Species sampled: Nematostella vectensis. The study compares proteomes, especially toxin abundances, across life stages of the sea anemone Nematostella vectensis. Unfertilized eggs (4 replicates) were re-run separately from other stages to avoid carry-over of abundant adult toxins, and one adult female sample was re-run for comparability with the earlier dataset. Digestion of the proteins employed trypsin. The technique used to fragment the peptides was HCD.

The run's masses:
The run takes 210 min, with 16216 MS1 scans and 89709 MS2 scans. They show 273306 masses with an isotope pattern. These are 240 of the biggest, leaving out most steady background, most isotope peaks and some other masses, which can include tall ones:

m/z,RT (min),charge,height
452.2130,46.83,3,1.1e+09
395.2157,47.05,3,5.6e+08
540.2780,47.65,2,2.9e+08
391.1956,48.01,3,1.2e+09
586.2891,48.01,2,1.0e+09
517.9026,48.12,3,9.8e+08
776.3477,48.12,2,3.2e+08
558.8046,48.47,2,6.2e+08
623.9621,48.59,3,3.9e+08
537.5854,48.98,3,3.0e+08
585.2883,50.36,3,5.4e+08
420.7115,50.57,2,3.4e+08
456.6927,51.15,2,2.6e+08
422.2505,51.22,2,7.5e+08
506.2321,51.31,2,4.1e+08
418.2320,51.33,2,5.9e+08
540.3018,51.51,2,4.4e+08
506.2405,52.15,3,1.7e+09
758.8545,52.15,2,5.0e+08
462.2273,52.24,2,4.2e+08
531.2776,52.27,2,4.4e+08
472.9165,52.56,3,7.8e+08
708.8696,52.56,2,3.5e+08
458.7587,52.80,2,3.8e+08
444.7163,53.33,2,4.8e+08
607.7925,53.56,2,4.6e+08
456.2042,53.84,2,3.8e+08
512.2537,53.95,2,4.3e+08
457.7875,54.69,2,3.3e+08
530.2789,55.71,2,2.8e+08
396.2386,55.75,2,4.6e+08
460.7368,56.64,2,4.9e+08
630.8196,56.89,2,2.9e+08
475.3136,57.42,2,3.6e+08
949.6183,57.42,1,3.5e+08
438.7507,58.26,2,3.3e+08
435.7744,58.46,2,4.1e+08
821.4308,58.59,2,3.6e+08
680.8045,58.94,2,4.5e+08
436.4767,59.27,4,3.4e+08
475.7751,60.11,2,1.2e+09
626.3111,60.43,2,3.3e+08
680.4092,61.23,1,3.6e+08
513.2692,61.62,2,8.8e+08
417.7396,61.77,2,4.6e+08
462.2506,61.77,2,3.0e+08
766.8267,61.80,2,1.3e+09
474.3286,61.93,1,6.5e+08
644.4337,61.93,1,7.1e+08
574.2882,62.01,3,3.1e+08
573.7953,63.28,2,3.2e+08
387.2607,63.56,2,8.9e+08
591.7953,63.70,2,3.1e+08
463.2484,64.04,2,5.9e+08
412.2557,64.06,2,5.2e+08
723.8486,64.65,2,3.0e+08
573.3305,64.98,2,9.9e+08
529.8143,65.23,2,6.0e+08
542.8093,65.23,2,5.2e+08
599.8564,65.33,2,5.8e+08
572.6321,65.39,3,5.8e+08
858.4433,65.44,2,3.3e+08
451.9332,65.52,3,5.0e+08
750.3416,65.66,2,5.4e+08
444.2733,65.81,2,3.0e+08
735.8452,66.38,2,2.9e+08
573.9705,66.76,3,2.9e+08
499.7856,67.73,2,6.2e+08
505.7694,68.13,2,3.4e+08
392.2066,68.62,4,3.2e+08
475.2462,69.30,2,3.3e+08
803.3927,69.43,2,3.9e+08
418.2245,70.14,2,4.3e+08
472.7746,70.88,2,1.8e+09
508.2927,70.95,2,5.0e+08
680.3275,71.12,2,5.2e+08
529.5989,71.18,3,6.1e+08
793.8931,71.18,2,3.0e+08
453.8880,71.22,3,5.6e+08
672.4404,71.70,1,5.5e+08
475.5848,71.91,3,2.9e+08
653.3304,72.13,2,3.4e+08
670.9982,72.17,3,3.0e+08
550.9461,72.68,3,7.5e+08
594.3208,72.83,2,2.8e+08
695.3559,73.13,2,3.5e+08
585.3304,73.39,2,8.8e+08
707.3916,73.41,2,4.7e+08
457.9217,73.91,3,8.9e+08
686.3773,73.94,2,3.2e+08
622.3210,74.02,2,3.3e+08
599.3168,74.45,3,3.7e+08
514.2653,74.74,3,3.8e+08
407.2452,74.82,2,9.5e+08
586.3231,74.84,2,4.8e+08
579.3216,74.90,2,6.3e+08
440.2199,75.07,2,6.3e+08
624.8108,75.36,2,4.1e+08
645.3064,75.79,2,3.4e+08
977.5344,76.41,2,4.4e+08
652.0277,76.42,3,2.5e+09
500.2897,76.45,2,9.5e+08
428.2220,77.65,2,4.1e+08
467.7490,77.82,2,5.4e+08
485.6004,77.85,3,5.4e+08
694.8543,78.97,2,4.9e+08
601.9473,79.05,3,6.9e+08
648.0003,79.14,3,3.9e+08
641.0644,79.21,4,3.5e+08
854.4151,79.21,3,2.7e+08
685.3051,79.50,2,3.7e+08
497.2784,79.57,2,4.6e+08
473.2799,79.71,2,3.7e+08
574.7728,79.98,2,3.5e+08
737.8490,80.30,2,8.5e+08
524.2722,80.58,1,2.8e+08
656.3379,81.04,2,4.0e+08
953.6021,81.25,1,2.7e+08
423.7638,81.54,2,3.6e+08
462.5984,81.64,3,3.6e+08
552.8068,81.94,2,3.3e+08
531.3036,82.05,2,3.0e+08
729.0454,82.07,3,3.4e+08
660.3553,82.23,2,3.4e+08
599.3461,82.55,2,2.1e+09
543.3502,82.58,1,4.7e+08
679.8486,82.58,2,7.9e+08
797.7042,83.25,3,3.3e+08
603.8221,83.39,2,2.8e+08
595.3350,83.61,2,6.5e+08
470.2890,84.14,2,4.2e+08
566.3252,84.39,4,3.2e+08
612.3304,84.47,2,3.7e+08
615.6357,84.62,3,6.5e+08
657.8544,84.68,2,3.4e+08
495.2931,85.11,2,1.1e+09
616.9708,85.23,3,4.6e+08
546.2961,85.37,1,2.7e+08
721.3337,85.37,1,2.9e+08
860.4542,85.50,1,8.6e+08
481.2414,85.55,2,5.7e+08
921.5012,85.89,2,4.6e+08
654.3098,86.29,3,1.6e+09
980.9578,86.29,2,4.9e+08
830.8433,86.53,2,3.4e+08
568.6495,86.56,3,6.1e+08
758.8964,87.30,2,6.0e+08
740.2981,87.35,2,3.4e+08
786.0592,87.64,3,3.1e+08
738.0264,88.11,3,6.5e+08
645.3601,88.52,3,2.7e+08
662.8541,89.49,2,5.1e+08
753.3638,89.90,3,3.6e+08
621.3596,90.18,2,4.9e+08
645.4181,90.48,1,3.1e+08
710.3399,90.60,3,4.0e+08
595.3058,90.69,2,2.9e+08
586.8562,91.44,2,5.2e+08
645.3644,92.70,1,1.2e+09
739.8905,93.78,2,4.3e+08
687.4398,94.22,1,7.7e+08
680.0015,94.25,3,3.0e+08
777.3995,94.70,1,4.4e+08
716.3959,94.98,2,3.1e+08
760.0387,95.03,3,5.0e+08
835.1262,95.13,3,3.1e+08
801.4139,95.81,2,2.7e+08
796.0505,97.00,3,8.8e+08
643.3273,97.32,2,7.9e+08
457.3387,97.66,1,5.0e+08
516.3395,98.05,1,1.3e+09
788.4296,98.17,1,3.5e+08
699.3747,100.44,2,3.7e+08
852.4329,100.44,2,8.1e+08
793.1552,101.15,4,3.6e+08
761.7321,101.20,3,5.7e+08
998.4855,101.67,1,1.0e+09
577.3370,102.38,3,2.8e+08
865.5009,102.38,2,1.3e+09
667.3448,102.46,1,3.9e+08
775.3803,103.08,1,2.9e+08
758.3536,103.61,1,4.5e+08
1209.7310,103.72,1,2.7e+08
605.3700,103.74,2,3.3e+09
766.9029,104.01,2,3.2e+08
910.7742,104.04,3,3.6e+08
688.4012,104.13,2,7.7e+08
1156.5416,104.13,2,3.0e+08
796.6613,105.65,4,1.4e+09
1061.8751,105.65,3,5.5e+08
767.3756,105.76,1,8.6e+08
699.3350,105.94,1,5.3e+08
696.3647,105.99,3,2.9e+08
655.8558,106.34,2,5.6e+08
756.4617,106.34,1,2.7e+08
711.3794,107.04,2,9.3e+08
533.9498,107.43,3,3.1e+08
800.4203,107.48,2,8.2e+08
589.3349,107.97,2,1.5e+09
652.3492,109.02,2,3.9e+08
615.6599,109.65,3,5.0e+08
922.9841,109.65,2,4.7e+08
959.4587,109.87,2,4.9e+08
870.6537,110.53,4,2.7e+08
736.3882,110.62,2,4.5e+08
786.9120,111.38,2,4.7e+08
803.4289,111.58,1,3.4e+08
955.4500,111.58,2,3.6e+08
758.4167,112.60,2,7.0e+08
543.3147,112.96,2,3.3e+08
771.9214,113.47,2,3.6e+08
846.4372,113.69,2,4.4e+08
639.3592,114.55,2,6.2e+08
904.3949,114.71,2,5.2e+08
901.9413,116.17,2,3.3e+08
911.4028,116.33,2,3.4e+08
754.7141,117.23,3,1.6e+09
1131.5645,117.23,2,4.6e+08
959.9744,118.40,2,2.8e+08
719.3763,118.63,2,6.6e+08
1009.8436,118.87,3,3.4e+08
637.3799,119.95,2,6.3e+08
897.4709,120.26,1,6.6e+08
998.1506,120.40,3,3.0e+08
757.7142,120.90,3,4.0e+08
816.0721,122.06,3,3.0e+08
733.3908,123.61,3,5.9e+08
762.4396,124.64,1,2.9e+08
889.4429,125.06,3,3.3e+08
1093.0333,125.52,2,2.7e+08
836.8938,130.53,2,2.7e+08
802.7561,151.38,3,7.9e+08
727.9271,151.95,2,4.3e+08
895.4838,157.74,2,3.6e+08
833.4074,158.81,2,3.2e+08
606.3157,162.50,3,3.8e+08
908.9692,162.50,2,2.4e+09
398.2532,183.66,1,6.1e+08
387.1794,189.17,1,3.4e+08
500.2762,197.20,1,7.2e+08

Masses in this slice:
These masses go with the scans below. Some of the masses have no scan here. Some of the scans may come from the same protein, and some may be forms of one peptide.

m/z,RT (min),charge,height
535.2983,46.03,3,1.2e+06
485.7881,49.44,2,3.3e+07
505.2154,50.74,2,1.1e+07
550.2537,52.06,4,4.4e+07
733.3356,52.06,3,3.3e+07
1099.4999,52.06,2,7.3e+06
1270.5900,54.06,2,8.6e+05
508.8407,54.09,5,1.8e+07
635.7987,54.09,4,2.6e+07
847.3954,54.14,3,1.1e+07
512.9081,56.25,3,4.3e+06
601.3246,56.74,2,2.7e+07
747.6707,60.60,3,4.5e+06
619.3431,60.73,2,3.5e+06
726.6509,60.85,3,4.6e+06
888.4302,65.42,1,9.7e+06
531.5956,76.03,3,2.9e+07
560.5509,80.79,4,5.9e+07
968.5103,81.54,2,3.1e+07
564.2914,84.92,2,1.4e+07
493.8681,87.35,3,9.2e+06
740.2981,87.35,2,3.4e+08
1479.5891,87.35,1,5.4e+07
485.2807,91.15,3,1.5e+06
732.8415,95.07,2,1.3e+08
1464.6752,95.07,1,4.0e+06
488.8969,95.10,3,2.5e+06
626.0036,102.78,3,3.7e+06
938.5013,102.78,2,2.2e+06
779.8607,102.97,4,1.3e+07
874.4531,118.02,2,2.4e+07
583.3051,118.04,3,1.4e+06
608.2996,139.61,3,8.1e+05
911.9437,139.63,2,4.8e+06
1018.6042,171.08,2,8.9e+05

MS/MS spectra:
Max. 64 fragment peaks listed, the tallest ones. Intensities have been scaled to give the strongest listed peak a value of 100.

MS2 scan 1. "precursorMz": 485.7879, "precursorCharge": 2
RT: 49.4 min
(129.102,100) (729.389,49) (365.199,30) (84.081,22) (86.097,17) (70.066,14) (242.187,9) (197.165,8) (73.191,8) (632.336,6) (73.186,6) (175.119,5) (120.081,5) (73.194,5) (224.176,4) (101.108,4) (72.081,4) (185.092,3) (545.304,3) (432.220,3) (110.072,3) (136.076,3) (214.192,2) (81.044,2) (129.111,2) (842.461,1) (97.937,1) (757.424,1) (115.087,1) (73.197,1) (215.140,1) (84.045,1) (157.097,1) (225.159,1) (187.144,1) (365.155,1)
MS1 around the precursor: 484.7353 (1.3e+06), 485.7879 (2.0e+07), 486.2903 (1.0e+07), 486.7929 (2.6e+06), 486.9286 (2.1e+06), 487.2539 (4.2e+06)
Call: KIPSLAGER
Posterior probability: 99%
From: HMG box domain-containing protein (NEMVEDRAFT_v1g185184, A7S3C7)
Identified fragments: 729.39 y7, 365.20 y7^2, 84.08 imm. K-NH3, 86.10 imm. L/I, 70.07 imm. P, 242.19 b2, 632.34 y6, 175.12 y1, 224.18 b2-H2O, 101.11 a1, 185.09 PS internal, 545.30 y5, 432.22 y4, 214.19 a2, 84.05 imm. E-H2O, 157.10 PS-CO internal, 225.16 b2-NH3

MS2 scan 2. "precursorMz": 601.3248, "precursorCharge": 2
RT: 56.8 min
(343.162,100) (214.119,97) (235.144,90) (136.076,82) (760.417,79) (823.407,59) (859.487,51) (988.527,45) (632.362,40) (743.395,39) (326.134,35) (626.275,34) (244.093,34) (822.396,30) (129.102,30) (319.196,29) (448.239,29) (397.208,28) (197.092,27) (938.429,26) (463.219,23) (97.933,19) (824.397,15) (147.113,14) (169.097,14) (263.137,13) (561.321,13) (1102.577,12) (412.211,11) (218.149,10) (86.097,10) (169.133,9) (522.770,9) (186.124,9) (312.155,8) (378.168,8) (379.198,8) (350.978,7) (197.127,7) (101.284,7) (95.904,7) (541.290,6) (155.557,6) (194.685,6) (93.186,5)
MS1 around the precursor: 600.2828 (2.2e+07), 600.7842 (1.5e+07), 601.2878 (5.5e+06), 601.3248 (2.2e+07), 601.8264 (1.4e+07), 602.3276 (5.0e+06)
Call: VNEVQAIETAK
Posterior probability: 99%
From: UBC core domain-containing protein (NEMVEDRAFT_v1g137658, A7S6Q0)
Identified fragments: 343.16 b3, 214.12 b2, 760.42 y7, 859.49 y8, 988.53 y9, 632.36 y6, 743.40 y7-NH3, 326.13 b3-NH3, 244.09 NE internal, 129.10 y1-H2O, 319.20 y3, 448.24 y4, 197.09 b2-NH3, 147.11 y1, 561.32 y5, 1102.58 y10, 218.15 y2, 86.10 imm. L/I, 186.12 a2

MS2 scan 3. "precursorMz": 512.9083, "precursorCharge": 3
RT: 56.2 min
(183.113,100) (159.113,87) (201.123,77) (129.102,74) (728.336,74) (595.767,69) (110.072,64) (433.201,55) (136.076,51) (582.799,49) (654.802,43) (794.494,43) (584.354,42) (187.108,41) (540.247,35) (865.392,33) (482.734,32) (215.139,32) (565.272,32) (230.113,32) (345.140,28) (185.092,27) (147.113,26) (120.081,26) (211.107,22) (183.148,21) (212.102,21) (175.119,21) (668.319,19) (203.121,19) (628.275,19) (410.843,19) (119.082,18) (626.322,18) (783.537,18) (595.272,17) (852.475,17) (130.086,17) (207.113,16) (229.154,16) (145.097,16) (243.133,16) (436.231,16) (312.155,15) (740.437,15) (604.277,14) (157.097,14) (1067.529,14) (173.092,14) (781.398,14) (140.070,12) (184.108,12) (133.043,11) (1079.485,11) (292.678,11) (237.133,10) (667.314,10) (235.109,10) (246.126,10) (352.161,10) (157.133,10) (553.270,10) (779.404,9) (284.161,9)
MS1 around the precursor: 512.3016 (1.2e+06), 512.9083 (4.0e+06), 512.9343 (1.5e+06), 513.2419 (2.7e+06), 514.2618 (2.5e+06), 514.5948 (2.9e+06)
Call: EVTQDVHYENFR
Posterior probability: 99%
From: Septin-type G domain-containing protein (NEMVEDRAFT_v1g223708, A7T898)
Identified fragments: 201.12 a2, 728.34 y5, 595.77 y9-NH3^2, 110.07 imm. H, 433.20 y6^2, 136.08 imm. Y, 654.80 y10^2, 540.25 y8^2, 865.39 y6, 482.73 y7^2, 565.27 y4, 230.11 TQ internal, 345.14 TQD internal, 120.08 imm. F, 211.11 b2-H2O, 212.10 TQ-H2O internal, 175.12 y1, 595.27 y9-H2O^2, 436.23 y3, 312.16 b3-H2O, 604.28 y9^2, 1079.49 y8, 237.13 VH internal, 352.16 DVH internal

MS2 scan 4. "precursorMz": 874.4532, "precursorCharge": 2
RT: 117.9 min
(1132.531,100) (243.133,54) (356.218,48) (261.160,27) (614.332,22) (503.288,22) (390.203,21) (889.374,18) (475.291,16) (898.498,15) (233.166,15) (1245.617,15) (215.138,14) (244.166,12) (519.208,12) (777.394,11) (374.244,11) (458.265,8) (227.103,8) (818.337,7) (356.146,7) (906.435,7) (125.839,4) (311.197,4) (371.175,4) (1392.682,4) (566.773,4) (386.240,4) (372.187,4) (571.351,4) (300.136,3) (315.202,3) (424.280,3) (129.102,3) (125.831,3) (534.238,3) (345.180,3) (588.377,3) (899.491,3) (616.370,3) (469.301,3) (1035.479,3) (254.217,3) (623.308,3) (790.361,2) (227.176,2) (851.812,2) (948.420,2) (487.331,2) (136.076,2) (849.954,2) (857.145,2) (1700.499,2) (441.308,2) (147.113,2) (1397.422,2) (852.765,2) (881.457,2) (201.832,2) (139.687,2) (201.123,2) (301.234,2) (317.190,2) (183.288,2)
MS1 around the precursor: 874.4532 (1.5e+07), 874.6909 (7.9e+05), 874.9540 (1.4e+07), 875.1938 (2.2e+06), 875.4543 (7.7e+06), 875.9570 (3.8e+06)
Call: LELFLPEEYPMAAPK
Posterior probability: 99%
From: UBC core domain-containing protein (NEMVEDRAFT_v1g137658, A7S6Q0)
Identified fragments: 1132.53 y10, 243.13 b2, 356.22 b3, 261.16 LF internal, 614.33 y6, 503.29 b4, 390.20 ELF internal, 475.29 a4, 233.17 LF-CO internal, 1245.62 y11, 215.14 a2, 244.17 y2, 519.21 PEEY internal, 777.39 y7, 374.24 LFL internal, 227.10 PE internal, 356.15 PEE internal, 906.44 y8, 371.18 PMAA internal, 1392.68 y12, 566.77 y10^2, 386.24 y4, 300.14 PMA internal, 315.20 y3, 129.10 y1-H2O, 588.38 a5, 616.37 b5, 1035.48 y9, 623.31 y11^2, 136.08 imm. Y, 147.11 y1

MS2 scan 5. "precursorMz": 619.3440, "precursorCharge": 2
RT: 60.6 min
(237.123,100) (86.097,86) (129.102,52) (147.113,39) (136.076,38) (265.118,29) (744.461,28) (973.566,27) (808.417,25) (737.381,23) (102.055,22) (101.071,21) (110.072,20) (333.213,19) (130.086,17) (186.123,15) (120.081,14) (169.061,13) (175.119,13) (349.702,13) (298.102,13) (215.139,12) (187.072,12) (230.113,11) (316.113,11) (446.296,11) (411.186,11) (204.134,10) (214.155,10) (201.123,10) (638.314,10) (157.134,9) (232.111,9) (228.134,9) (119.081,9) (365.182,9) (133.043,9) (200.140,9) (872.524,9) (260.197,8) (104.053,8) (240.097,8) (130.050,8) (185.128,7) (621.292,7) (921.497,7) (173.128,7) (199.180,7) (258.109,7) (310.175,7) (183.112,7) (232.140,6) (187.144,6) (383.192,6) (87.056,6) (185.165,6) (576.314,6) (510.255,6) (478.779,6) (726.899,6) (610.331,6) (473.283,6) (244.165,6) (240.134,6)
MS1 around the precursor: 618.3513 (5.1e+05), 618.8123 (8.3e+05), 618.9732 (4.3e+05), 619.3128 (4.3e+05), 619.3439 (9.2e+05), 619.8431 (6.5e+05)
Call: TYTQGQIISVK
Posterior probability: 99%
From: Chitin-binding type-4 domain-containing protein (NEMVEDRAFT_v1g216683, A7SSA4)
Identified fragments: 237.12 a2, 86.10 imm. L/I, 129.10 y1-H2O, 147.11 y1, 136.08 imm. Y, 265.12 b2, 744.46 y7, 973.57 y9, 101.07 imm. Q, 333.21 y3, 130.09 y1-NH3, 230.11 TQ internal, 446.30 y4, 201.12 IS internal, 872.52 y8, 173.13 IS-CO internal, 183.11 IS-H2O internal, 610.33 precursor-H2O^2

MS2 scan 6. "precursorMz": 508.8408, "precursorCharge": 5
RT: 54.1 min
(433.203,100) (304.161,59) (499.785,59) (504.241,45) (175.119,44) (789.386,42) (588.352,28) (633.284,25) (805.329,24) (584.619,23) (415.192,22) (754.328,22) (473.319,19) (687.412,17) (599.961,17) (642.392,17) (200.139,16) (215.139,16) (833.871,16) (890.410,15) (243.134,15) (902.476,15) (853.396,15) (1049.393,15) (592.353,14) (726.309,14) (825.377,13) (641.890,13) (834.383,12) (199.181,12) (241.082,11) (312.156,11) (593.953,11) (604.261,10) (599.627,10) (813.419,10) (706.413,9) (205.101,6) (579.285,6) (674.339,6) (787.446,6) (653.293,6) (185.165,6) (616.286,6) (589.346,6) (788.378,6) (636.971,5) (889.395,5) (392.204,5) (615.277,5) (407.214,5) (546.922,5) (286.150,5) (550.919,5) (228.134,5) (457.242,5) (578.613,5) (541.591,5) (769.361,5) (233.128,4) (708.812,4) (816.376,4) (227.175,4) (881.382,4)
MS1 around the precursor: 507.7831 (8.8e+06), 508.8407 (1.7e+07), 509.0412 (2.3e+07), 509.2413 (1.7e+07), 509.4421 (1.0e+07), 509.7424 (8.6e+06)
Call: WREMSDEDKKPYTIQEAEER
Posterior probability: 99%
From: HMG box domain-containing protein (NEMVEDRAFT_v1g185184, A7S3C7)
Identified fragments: 433.20 y3, 304.16 y2, 504.24 y4, 175.12 y1, 633.28 y5, 805.33 b6, 415.19 y3-H2O, 215.14 TI internal, 833.87 b13^2, 890.41 b14^2, 1049.39 b8, 825.38 b13-NH3^2, 593.95 b14^3, 579.29 y14^3, 653.29 b10^2, 615.28 y5-H2O, 286.15 y2-H2O

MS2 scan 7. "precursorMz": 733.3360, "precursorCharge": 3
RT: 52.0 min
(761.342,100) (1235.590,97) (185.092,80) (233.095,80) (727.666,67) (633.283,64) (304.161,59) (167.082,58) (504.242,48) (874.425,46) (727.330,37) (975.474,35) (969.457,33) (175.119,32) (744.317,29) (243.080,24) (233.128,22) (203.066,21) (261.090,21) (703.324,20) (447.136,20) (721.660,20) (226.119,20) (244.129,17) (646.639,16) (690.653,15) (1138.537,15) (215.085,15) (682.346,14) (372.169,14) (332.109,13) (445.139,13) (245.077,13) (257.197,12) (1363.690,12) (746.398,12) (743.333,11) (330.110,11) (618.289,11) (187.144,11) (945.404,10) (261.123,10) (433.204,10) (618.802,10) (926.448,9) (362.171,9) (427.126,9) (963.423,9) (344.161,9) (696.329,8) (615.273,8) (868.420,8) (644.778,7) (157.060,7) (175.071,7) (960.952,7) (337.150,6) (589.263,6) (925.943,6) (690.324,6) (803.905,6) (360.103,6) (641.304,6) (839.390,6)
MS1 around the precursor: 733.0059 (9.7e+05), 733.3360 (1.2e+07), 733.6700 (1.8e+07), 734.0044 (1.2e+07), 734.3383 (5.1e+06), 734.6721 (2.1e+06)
Compared with scan 6, this peptide measures about 342.18 Da lighter. The peaks in common include that scan's y1, y2, y3, y4 and y5.
Call: EMSDEDKKPYTIQEAEER
Posterior probability: 99%
From: HMG box domain-containing protein (NEMVEDRAFT_v1g185184, A7S3C7)
Identified fragments: 761.34 y6, 1235.59 y10, 233.10 a2, 727.67 precursor-NH3^3, 633.28 y5, 304.16 y2, 504.24 y4, 874.43 y7, 727.33 precursor-H2O^3, 975.47 y8, 969.46 y16^2, 175.12 y1, 744.32 y6-NH3, 243.08 b2-H2O, 233.13 PY-CO internal, 203.07 SD internal, 261.09 b2, 447.14 SDED internal, 244.13 DK internal, 646.64 y16^3, 1138.54 y9, 682.35 y11^2, 372.17 y6-H2O^2, 332.11 SDE internal, 445.14 b4-H2O, 245.08 DE internal, 257.20 KK internal, 1363.69 y11, 746.40 y12^2, 743.33 y6-H2O, 330.11 b3-H2O, 945.40 b8-H2O, 261.12 PY internal, 433.20 y3, 926.45 y15^2+i, 362.17 PYT internal, 344.16 PYT-H2O internal, 615.27 y5-H2O, 868.42 y14^2, 175.07 SD-CO internal, 960.95 y16-NH3^2, 925.94 y15^2, 690.32 y17^3, 803.91 y13^2, 360.10 DED internal

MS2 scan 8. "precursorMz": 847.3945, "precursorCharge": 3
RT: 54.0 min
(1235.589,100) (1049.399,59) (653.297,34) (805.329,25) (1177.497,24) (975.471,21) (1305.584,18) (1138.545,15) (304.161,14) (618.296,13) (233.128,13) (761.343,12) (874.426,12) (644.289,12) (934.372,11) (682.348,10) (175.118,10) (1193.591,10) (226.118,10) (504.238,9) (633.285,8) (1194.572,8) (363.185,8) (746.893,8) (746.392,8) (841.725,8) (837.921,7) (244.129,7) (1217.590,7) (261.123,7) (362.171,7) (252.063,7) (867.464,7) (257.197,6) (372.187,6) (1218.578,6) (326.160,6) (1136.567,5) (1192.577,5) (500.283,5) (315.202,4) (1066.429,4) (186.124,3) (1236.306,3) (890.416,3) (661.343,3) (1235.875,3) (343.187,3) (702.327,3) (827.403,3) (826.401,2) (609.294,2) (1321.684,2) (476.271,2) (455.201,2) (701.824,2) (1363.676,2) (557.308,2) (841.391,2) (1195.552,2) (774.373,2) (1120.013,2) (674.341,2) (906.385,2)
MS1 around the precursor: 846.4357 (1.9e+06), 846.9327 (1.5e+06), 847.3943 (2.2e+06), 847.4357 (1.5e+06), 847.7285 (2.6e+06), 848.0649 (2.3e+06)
Same neutral mass as scan 6, at another charge and at about the same time. Shared peaks include scan 6's b6, b8, b10^2, b14^2, y1, y2, y4 and y5.
Call: WREMSDEDKKPYTIQEAEER
Posterior probability: 99%
From: HMG box domain-containing protein (NEMVEDRAFT_v1g185184, A7S3C7)
Identified fragments: 1235.59 y10, 1049.40 b8, 653.30 b10^2, 805.33 b6, 1177.50 b9, 975.47 y8, 1305.58 b10, 1138.55 y9, 304.16 y2, 618.30 y10^2, 233.13 PY-CO internal, 761.34 y6, 874.43 y7, 644.29 b10-H2O^2, 934.37 b7, 682.35 y11^2, 175.12 y1, 504.24 y4, 633.29 y5, 746.89 y12^2+i, 746.39 y12^2, 841.73 precursor-NH3^3, 244.13 DK internal, 1217.59 y10-H2O, 261.12 PY internal, 362.17 PYT internal, 257.20 KK internal, 1218.58 y10-NH3, 326.16 b2-NH3, 890.42 b14^2, 343.19 b2, 702.33 b11^2+i, 609.29 y10-H2O^2, 455.20 b3-NH3, 701.82 b11^2, 1363.68 y11, 841.39 precursor-H2O^3
Looks chimeric with: GKADKGPGDGFSVLSEK (2+, m/z 846.43): 186.12 b2, 363.19 y3, 372.19 b4, 476.27 y4, 500.28 b5, 557.31 b6, 826.40 b9, 1192.58 y12

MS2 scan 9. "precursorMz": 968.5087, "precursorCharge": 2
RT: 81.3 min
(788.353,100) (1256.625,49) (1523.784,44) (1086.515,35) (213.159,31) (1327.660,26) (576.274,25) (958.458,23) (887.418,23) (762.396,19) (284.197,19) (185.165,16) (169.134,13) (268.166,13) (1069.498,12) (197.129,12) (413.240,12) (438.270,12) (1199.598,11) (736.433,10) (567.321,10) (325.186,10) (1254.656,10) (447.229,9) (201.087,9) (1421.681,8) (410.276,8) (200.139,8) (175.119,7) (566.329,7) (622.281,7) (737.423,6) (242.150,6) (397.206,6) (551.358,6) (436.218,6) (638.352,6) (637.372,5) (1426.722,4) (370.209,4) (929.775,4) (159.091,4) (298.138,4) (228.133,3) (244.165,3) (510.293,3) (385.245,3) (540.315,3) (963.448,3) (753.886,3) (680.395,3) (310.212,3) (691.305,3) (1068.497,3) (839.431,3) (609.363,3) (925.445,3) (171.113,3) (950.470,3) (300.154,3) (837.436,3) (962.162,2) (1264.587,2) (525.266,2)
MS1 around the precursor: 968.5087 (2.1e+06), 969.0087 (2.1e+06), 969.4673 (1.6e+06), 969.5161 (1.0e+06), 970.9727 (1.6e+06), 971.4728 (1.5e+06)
Call: LVAEPVAGIQAVPDESNAR
Posterior probability: 99%
From: UBC core domain-containing protein (NEMVEDRAFT_v1g137658, A7S6Q0)
Identified fragments: 788.35 y7, 1256.63 y12, 1523.78 y15, 1086.52 y10, 213.16 b2, 1327.66 y13, 576.27 y5, 958.46 y9, 887.42 y8, 762.40 y15^2, 284.20 b3, 185.17 a2, 169.13 PV-CO internal, 268.17 PVA internal, 1069.50 y10-NH3, 197.13 PV internal, 413.24 b4, 438.27 PVAGI internal, 1199.60 y11, 325.19 PVAG internal, 447.23 y4, 201.09 AE internal, 175.12 y1, 566.33 PVAGIQ internal, 737.42 b8, 242.15 IQ internal, 397.21 VAEP internal, 1426.72 y14, 370.21 AGIQ internal, 298.14 AEP internal, 228.13 VAG internal, 510.29 b5, 385.25 a4, 753.89 y15-NH3^2, 680.40 b7, 691.31 y6, 1068.50 y10-H2O, 609.36 b6, 171.11 VA internal, 300.15 VAE internal

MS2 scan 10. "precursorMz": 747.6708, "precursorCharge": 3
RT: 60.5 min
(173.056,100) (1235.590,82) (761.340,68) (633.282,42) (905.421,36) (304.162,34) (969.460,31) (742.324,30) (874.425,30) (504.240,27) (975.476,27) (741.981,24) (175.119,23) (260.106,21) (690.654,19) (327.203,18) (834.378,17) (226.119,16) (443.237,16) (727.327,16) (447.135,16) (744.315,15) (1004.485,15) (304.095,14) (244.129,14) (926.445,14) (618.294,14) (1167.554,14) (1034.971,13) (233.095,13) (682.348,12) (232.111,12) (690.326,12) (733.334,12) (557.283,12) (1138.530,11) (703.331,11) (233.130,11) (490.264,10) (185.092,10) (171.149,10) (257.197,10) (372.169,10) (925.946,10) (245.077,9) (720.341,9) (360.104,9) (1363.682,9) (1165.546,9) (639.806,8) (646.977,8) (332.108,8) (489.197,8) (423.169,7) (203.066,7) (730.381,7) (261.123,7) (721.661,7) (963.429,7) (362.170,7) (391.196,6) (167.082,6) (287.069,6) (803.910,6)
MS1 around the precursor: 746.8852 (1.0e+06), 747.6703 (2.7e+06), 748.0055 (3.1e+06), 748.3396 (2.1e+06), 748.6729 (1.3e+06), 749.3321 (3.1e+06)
Against scan 7, the neutral mass is about 43.00 Da heavier. Recurring here: scan 7's y8, y9, y10, y11, y11^2, y13^2, y15^2 and y16^2. Moved by the same mass: scan 7's b2 to 304.10.
Call: (carb)-EMSDEDKKPYTIQEAEER
Posterior probability: 90%
From: HMG box domain-containing protein (NEMVEDRAFT_v1g185184, A7S3C7)
Identified fragments: 173.06 b1, 1235.59 y10, 761.34 y6, 633.28 y5, 304.16 y2, 969.46 y16^2, 874.43 y7, 504.24 y4, 975.48 y8, 175.12 y1, 447.14 SDED internal, 744.32 y6-NH3, 304.10 b2, 244.13 DK internal, 926.45 y15^2+i, 618.29 y10^2, 1034.97 y17^2, 682.35 y11^2, 1138.53 y9, 233.13 PY-CO internal, 490.26 KPYT internal, 257.20 KK internal, 372.17 y6-H2O^2, 925.95 y15^2, 245.08 DE internal, 360.10 DED internal, 1363.68 y11, 332.11 SDE internal, 203.07 SD internal, 261.12 PY internal, 362.17 PYT internal, 803.91 y13^2

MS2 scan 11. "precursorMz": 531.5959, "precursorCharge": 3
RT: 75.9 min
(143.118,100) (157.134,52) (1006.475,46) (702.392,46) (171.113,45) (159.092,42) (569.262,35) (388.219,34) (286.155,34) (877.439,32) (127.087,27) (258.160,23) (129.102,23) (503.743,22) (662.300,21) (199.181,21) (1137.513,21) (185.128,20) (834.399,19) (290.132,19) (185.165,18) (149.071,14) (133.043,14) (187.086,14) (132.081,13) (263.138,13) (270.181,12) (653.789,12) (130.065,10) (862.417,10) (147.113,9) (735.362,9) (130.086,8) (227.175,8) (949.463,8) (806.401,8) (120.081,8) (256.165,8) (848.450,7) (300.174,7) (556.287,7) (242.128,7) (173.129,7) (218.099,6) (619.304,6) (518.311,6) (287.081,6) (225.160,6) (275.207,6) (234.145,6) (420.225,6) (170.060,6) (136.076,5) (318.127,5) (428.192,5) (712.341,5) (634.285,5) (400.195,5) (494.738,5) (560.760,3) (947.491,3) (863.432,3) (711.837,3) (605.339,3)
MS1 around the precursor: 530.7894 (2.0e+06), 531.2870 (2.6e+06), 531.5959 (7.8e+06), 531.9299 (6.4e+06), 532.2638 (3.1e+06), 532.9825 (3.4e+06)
Call: GIVWMGSC(cam)PSGWKK
Posterior probability: 99%
From: N.vectensis toxin 1 5 (v1g113166, P0CH46) (or a close relative)
Identified fragments: 143.12 a2, 1006.48 y9, 702.39 y6, 171.11 b2, 159.09 imm. W, 569.26 y10^2, 286.16 VW internal, 258.16 VW-CO internal, 129.10 y1-H2O, 503.74 y9^2, 662.30 y11^2, 1137.51 y10, 290.13 WM-CO internal, 133.04 imm. C(cam), 270.18 b3, 653.79 y11-NH3^2, 862.42 y7, 147.11 y1, 130.09 y1-NH3, 949.46 y8, 556.29 PSGWK internal, 518.31 y4, 275.21 y2, 318.13 WM internal, 428.19 PSGW internal, 712.34 y12^2+i, 494.74 y9-H2O^2, 711.84 y12^2, 605.34 y5

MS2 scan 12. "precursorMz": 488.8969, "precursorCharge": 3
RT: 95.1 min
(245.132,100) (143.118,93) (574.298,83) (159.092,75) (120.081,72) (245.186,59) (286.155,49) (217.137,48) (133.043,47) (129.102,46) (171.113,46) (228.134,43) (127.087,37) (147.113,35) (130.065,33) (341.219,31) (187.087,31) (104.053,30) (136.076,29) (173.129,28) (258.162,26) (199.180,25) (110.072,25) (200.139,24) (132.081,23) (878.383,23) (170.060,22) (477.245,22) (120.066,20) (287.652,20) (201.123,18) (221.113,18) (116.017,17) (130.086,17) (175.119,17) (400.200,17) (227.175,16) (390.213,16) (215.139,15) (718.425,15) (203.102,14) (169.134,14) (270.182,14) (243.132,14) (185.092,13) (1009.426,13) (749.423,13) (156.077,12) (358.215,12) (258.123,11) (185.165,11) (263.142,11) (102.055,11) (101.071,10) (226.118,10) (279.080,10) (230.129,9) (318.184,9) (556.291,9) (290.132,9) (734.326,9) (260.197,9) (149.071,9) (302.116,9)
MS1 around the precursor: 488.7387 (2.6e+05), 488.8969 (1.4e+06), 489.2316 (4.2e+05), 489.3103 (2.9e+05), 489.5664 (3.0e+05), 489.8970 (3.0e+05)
Relative to scan 11, this peptide measures about 128.10 Da lighter. Recurring here: that scan's b2, b3 and y1. Moved by the same mass: that scan's y4 to 390.21 (y3 here), y5 to 477.25 (y4 here), y6 to 574.30 (y5 here), y7 to 734.33 (y6 here), y9 to 878.38 (y8 here).
Call: GIVWMGSC(cam)PSGWK
Posterior probability: 99%
From: N.vectensis toxin 1 5 (v1g113166, P0CH46) (or a close relative)
Identified fragments: 143.12 a2, 574.30 y5, 159.09 imm. W, 133.04 imm. C(cam), 129.10 y1-H2O, 171.11 b2, 147.11 y1, 104.05 imm. M, 878.38 y8, 477.25 y4, 287.65 y5^2, 130.09 y1-NH3, 390.21 y3, 270.18 b3, 1009.43 y9, 556.29 y5-H2O, 734.33 y6

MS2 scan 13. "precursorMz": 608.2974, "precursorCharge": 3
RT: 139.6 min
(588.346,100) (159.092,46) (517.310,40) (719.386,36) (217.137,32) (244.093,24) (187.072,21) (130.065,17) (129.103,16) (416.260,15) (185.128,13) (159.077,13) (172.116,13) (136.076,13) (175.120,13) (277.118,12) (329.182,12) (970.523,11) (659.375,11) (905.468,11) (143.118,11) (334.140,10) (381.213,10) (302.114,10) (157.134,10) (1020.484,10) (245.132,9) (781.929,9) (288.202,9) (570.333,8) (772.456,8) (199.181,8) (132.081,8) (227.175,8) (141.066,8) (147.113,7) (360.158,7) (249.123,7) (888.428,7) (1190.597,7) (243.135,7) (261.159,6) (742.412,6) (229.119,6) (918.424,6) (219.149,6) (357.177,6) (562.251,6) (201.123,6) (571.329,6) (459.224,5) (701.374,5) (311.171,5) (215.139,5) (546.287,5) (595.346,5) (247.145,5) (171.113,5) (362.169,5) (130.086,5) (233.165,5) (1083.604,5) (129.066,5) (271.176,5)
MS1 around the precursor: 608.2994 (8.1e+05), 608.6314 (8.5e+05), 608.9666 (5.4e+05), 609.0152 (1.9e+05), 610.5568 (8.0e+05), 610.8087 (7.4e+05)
Call: GEGLFEGLDWMATQIR
Posterior probability: 99%
From: Uncharacterized protein (NEMVEDRAFT_v1g178803, A7RJK4)
Identified fragments: 588.35 y5, 159.09 imm. W, 517.31 y4, 719.39 y6, 244.09 b3, 187.07 b2, 416.26 y3, 159.08 a2, 175.12 y1, 277.12 FE internal, 329.18 a4, 905.47 y7, 143.12 GL-CO internal, 334.14 FEG internal, 302.11 DW internal, 1020.48 y8, 288.20 y2, 570.33 y5-H2O, 249.12 FE-CO internal, 888.43 y7-NH3, 1190.60 y10, 261.16 LF internal, 229.12 LD internal, 918.42 b9, 357.18 b4, 201.12 LD-CO internal, 701.37 y6-H2O, 171.11 GL internal, 233.17 LF-CO internal, 271.18 y2-NH3

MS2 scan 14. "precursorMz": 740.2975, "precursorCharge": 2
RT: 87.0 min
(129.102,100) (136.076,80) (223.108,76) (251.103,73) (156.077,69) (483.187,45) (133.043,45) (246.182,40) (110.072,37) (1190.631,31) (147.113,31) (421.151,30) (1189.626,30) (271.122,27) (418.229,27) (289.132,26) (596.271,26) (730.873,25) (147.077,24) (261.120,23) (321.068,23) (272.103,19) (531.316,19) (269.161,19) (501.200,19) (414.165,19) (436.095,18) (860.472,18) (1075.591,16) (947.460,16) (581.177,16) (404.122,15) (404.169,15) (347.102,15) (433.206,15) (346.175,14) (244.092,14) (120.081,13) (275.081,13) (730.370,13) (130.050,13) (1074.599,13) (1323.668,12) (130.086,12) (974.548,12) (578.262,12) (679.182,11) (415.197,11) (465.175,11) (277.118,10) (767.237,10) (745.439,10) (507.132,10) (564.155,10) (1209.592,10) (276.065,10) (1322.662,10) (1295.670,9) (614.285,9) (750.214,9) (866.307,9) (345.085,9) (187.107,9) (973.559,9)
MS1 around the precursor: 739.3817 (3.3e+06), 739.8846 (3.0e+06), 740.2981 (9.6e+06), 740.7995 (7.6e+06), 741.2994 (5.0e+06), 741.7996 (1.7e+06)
Call: SYYSIVADC(cam)C(cam)NQ
Posterior probability: 99%
From: N.vectensis toxin 1 5 (v1g113166, P0CH46) (or a close relative)
Identified fragments: 136.08 imm. Y, 223.11 a2, 251.10 b2, 483.19 b4-H2O, 133.04 imm. C(cam), 421.15 y3, 596.27 b5-H2O, 147.08 y1, 261.12 y2, 501.20 b4, 414.17 b3, 436.10 DC(cam)C(cam) internal, 581.18 y4, 404.12 y3-NH3, 347.10 ADC(cam) internal, 244.09 y2-NH3, 130.05 y1-NH3, 679.18 y5-NH3, 767.24 y6, 507.13 ADC(cam)C(cam) internal, 564.16 y4-NH3, 614.29 b5, 750.21 y6-NH3, 866.31 y7

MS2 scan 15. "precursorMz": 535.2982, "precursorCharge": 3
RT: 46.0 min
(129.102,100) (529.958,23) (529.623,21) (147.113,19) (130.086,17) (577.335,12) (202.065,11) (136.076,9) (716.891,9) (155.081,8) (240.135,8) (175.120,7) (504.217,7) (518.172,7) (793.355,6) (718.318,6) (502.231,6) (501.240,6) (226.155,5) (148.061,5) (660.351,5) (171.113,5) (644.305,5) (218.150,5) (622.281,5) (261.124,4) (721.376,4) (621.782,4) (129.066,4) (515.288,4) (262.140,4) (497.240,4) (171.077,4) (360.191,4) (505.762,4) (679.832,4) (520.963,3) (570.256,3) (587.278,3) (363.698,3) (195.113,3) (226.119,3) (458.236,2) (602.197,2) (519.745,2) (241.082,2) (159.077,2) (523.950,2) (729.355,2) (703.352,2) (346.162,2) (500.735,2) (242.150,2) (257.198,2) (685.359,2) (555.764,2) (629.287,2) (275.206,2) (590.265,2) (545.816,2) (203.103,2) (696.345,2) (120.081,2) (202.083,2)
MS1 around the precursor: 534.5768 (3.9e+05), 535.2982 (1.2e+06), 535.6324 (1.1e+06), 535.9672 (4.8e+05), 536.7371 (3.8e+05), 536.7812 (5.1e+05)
Call: (carb)-KLNDEQKKPYVAK
Posterior probability: 70%
Alternative assignments: K(carb)LNDEQKKPYVAK (confidence 20%)
Localization is not certain.
From: HMG box domain-containing protein (NEMVEDRAFT_v1g185184, A7S3C7)
Identified fragments for the first candidate: 129.10 y1-H2O, 529.96 precursor-NH3^3+i, 529.62 precursor-NH3^3, 147.11 y1, 130.09 y1-NH3, 577.34 y5, 136.08 imm. Y, 716.89 y12^2, 660.35 y11^2, 218.15 y2, 497.24 b4-NH3, 360.19 PYV internal, 505.76 b8-NH3^2, 257.20 a2, 685.36 b11-NH3^2, 545.82 y9^2

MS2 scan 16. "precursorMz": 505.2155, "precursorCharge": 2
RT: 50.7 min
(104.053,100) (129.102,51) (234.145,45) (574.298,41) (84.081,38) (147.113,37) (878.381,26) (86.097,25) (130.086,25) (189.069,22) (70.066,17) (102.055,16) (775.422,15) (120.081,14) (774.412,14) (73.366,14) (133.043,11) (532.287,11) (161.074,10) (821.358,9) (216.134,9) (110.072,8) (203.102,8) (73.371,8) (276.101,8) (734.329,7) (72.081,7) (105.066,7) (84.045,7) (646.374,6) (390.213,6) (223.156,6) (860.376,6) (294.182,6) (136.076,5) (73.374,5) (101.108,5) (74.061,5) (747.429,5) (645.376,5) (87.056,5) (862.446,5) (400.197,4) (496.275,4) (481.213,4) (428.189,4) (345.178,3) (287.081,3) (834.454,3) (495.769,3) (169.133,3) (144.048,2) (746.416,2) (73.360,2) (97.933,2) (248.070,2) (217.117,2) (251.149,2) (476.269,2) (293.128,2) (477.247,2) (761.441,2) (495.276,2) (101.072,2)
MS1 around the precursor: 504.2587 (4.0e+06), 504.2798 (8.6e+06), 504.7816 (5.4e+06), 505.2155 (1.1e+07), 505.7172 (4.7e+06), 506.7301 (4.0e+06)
Against scan 12, this peptide measures about 455.25 Da lighter. Shared peaks include scan 12's y1, y3, y4, y5, y6 and y8.
Call: MGSC(cam)PSGWK
Posterior probability: 99%
From: N.vectensis toxin 1 5 (v1g113166, P0CH46) (or a close relative)
Identified fragments: 104.05 imm. M, 129.10 y1-H2O, 574.30 y5, 84.08 imm. K-NH3, 147.11 y1, 878.38 y8, 130.09 y1-NH3, 189.07 b2, 70.07 imm. P, 133.04 imm. C(cam), 161.07 a2, 821.36 y7, 276.10 b3, 734.33 y6, 390.21 y3, 860.38 y8-H2O, 101.11 imm. K, 248.07 SC(cam) internal, 477.25 y4

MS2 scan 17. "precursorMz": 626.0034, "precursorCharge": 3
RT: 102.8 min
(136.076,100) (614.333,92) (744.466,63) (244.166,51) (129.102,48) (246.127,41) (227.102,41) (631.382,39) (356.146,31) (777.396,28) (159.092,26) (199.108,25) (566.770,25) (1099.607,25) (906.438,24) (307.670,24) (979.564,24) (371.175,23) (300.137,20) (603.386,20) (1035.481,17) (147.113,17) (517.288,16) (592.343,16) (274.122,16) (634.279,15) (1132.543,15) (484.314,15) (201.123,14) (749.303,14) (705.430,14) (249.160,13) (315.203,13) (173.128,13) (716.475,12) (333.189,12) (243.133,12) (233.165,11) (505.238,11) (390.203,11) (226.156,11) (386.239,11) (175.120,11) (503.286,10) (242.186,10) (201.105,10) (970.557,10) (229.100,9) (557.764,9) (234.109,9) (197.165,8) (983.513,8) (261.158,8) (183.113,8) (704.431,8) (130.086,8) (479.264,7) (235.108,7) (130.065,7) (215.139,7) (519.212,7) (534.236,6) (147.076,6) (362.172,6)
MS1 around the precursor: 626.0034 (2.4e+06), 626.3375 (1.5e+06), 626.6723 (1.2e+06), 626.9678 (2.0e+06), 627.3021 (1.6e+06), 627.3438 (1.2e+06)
Relative to scan 4, the neutral mass is about 128.10 Da heavier. Recurring here: that scan's y3, y4, y6, y7, y8, y9, y10 and y10^2. Moved by the same mass: that scan's b3 to 484.31 (b4 here), b4 to 631.38 (b5 here), b5 to 744.47 (b6 here).
Call: KLELFLPEEYPMAAPK
Posterior probability: 99%
From: UBC core domain-containing protein (NEMVEDRAFT_v1g137658, A7S6Q0)
Identified fragments: 136.08 imm. Y, 614.33 y6, 744.47 b6, 244.17 y2, 129.10 y1-H2O, 227.10 PE internal, 631.38 b5, 356.15 PEE internal, 777.40 y7, 199.11 PE-CO internal, 566.77 y10^2, 1099.61 b9, 906.44 y8, 307.67 y6^2, 371.18 PMAA internal, 300.14 PMA internal, 603.39 a5, 1035.48 y9, 147.11 y1, 274.12 MAA internal, 1132.54 y10, 484.31 b4, 315.20 y3, 716.48 a6, 243.13 LE internal, 233.17 LF-CO internal, 390.20 ELF internal, 226.16 y2-H2O, 386.24 y4, 503.29 LELF internal, 242.19 b2, 201.11 PM-CO internal, 970.56 b8, 229.10 PM internal, 557.76 y10-H2O^2, 261.16 LF internal, 130.09 y1-NH3, 215.14 LE-CO internal, 519.21 PEEY internal

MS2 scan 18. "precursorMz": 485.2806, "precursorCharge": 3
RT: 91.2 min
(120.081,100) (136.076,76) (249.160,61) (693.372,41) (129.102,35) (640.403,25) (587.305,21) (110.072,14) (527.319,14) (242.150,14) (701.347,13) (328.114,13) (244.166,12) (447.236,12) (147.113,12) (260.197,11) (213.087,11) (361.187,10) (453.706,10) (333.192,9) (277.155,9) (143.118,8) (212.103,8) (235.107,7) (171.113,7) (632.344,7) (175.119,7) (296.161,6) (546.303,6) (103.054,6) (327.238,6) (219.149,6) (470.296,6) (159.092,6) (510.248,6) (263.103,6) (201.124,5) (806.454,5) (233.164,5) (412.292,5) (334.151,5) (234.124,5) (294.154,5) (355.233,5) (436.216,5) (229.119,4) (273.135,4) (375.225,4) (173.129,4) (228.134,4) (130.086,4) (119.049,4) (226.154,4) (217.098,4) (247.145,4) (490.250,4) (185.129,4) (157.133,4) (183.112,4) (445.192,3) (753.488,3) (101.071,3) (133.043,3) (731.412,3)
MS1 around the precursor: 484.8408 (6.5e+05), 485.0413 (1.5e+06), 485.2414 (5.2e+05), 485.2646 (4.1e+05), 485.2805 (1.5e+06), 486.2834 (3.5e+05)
Call: GLKIDIINPDDLK
Posterior probability: 99%
From: Polysaccharide biosynthesis domain-containing protein (NEMVEDRAFT_v1g36078, A7RIJ4)
Identified fragments: 129.10 y1-H2O, 640.40 b6, 587.31 y5, 527.32 b5, 701.35 y6, 147.11 y1, 260.20 y2, 143.12 a2, 171.11 b2, 412.29 b4, 294.15 y5^2, 375.23 y3, 130.09 y1-NH3, 490.25 y4, 753.49 b7

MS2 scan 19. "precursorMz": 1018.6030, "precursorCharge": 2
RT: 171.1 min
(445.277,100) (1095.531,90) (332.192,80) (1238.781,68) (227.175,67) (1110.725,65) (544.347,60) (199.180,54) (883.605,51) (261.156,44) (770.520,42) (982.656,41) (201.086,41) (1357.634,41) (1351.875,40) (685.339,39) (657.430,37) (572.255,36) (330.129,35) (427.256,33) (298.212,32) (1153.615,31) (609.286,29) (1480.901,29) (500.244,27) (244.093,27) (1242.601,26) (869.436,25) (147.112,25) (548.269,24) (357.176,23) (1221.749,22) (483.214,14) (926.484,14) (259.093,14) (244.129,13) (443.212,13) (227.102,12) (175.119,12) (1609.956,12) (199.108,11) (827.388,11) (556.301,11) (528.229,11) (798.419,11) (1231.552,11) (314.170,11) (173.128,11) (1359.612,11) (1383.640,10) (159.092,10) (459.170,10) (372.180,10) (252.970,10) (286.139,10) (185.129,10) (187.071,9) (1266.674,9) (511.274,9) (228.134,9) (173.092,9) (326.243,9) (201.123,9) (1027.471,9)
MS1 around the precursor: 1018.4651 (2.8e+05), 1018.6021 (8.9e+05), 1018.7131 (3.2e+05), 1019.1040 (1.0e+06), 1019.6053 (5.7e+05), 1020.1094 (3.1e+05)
Call: LLAEEELQQVILLVIANK
Posterior probability: 99%
From: Uncharacterized protein (NEMVEDRAFT_v1g178803, A7RJK4)
Identified fragments: 445.28 y4, 332.19 y3, 1238.78 y11, 227.18 b2, 1110.73 y10, 544.35 y5, 199.18 a2, 883.61 y8, 261.16 y2, 770.52 y7, 982.66 y9, 201.09 AE internal, 1351.88 y12, 685.34 b6, 657.43 y6, 330.13 AEE internal, 427.26 b4, 298.21 b3, 1153.62 b10, 1480.90 y13, 147.11 y1, 1221.75 y11-NH3, 926.48 b8, 259.09 EE internal, 244.13 y2-NH3, 443.21 LAEE internal, 1609.96 y14, 556.30 b5, 798.42 b7, 314.17 LAE internal, 459.17 AEEE internal, 185.13 LA internal, 1266.67 b11, 228.13 QV internal, 173.09 AE-CO internal, 326.24 VIL internal
Looks chimeric with: SLGQNPTEAELQDMINEVDADGNGTIDFPEFLTMMAR (4+, m/z 1018.22): 175.12 y1, 201.12 b2, 500.24 b5, 609.29 y5, 827.39 b8, 869.44 y7, 1027.47 b10, 1095.53 y9, 1242.60 y10, 1357.63 y11, 1383.64 b13

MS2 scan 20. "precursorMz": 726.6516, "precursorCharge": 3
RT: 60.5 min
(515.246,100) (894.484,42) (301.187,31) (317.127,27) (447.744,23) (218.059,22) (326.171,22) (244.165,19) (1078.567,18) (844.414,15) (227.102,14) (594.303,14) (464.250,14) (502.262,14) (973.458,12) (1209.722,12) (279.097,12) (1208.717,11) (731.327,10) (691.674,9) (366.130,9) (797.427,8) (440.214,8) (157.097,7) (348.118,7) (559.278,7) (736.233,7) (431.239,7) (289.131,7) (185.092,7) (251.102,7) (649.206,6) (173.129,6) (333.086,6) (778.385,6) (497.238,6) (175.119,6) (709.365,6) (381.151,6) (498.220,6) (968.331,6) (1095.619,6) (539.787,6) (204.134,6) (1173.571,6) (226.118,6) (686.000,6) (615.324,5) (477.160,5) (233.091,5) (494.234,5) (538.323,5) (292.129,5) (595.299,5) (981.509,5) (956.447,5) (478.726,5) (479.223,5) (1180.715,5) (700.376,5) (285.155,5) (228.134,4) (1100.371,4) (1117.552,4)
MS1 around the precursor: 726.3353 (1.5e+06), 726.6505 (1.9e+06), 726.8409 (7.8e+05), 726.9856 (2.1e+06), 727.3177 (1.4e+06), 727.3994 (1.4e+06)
Call: C(cam)GVC(cam)GDSYSNPSPPHVYPGK
Posterior probability: 99%
From: Chitin-binding type-4 domain-containing protein (NEMVEDRAFT_v1g216683, A7SSA4)
Identified fragments: 894.48 y8, 301.19 y3, 317.13 b3, 447.74 y8^2, 218.06 b2, 1078.57 y10, 594.30 PPHVY internal, 464.25 y4, 366.13 DSY internal, 797.43 y7, 348.12 DSY-H2O internal, 736.23 b7, 431.24 PPHV internal, 289.13 a3, 649.21 b6, 333.09 C(cam)GD internal, 968.33 b9-H2O, 539.79 y10^2, 204.13 y2, 615.32 PSPPHV internal, 477.16 b4, 981.51 y9, 700.38 y6, 1100.37 b10

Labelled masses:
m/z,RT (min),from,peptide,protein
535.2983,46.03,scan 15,(carb)-KLNDEQKKPYVAK (site uncertain),HMG box domain-containing protein (A7S3C7)
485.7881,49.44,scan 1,KIPSLAGER,HMG box domain-containing protein (A7S3C7)
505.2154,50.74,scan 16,MGSC(cam)PSGWK,v1g113166 (or a close relative)
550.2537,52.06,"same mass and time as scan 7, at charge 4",EMSDEDKKPYTIQEAEER,HMG box domain-containing protein (A7S3C7)
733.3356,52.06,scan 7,EMSDEDKKPYTIQEAEER,HMG box domain-containing protein (A7S3C7)
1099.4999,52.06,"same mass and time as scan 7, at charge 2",EMSDEDKKPYTIQEAEER,HMG box domain-containing protein (A7S3C7)
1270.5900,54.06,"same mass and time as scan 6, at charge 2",WREMSDEDKKPYTIQEAEER,HMG box domain-containing protein (A7S3C7)
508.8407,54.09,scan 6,WREMSDEDKKPYTIQEAEER,HMG box domain-containing protein (A7S3C7)
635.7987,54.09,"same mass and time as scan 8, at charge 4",WREMSDEDKKPYTIQEAEER,HMG box domain-containing protein (A7S3C7)
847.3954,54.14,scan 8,WREMSDEDKKPYTIQEAEER,HMG box domain-containing protein (A7S3C7)
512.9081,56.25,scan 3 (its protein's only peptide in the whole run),EVTQDVHYENFR,Septin-type G domain-containing protein (A7T898) (rests on one peptide)
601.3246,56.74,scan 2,VNEVQAIETAK,UBC core domain-containing protein (A7S6Q0)
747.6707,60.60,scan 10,(carb)-EMSDEDKKPYTIQEAEER,HMG box domain-containing protein (A7S3C7)
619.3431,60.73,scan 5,TYTQGQIISVK,Chitin-binding type-4 domain-containing protein (A7SSA4)
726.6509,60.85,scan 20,C(cam)GVC(cam)GDSYSNPSPPHVYPGK,Chitin-binding type-4 domain-containing protein (A7SSA4)
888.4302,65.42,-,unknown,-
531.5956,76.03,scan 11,GIVWMGSC(cam)PSGWKK,v1g113166 (or a close relative)
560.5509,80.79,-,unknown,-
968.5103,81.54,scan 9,LVAEPVAGIQAVPDESNAR,UBC core domain-containing protein (A7S6Q0)
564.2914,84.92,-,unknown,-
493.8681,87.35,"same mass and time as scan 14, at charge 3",SYYSIVADC(cam)C(cam)NQ,v1g113166 (or a close relative)
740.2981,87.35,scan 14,SYYSIVADC(cam)C(cam)NQ,v1g113166 (or a close relative)
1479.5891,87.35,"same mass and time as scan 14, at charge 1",SYYSIVADC(cam)C(cam)NQ,v1g113166 (or a close relative)
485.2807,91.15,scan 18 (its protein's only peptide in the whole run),GLKIDIINPDDLK,Polysaccharide biosynthesis domain-containing protein (A7RIJ4) (rests on one peptide)
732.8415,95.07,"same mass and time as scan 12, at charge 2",GIVWMGSC(cam)PSGWK,v1g113166 (or a close relative)
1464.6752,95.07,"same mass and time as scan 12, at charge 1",GIVWMGSC(cam)PSGWK,v1g113166 (or a close relative)
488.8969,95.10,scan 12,GIVWMGSC(cam)PSGWK,v1g113166 (or a close relative)
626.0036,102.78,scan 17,KLELFLPEEYPMAAPK,UBC core domain-containing protein (A7S6Q0)
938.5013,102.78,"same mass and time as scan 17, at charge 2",KLELFLPEEYPMAAPK,UBC core domain-containing protein (A7S6Q0)
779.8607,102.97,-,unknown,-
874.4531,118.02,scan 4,LELFLPEEYPMAAPK,UBC core domain-containing protein (A7S6Q0)
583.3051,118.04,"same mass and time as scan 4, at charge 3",LELFLPEEYPMAAPK,UBC core domain-containing protein (A7S6Q0)
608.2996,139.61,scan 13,GEGLFEGLDWMATQIR,Uncharacterized protein (A7RJK4)
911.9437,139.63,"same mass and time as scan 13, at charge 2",GEGLFEGLDWMATQIR,Uncharacterized protein (A7RJK4)
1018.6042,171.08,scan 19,LLAEEELQQVILLVIANK,Uncharacterized protein (A7RJK4)

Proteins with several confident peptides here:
- Scans 1, 6, 7, 8, 10 and 15: 4 peptides of HMG box domain-containing protein (NEMVEDRAFT_v1g185184, A7S3C7). These scans cover residues 109-121 and 173-201 of its 264 residues.
- Scans 2, 4, 9 and 17: 4 peptides of UBC core domain-containing protein (NEMVEDRAFT_v1g137658, A7S6Q0). These scans cover residues 17-35, 55-70 and 133-143 of its 153 residues.
- Scans 5 and 20: 2 peptides of Chitin-binding type-4 domain-containing protein (NEMVEDRAFT_v1g216683, A7SSA4). These scans cover residues 66-85 and 94-104 of its 295 residues.
- Scans 11, 12, 14 and 16: 4 peptides of N.vectensis toxin 1 5 (v1g113166, P0CH46). These scans cover residues 58-71 and 74-85 of its 85 residues. Each could also come from a close relative.
- Scans 13 and 19: 2 peptides of Uncharacterized protein (NEMVEDRAFT_v1g178803, A7RJK4). These scans cover residues 110-127 and 163-178 of its 185 residues.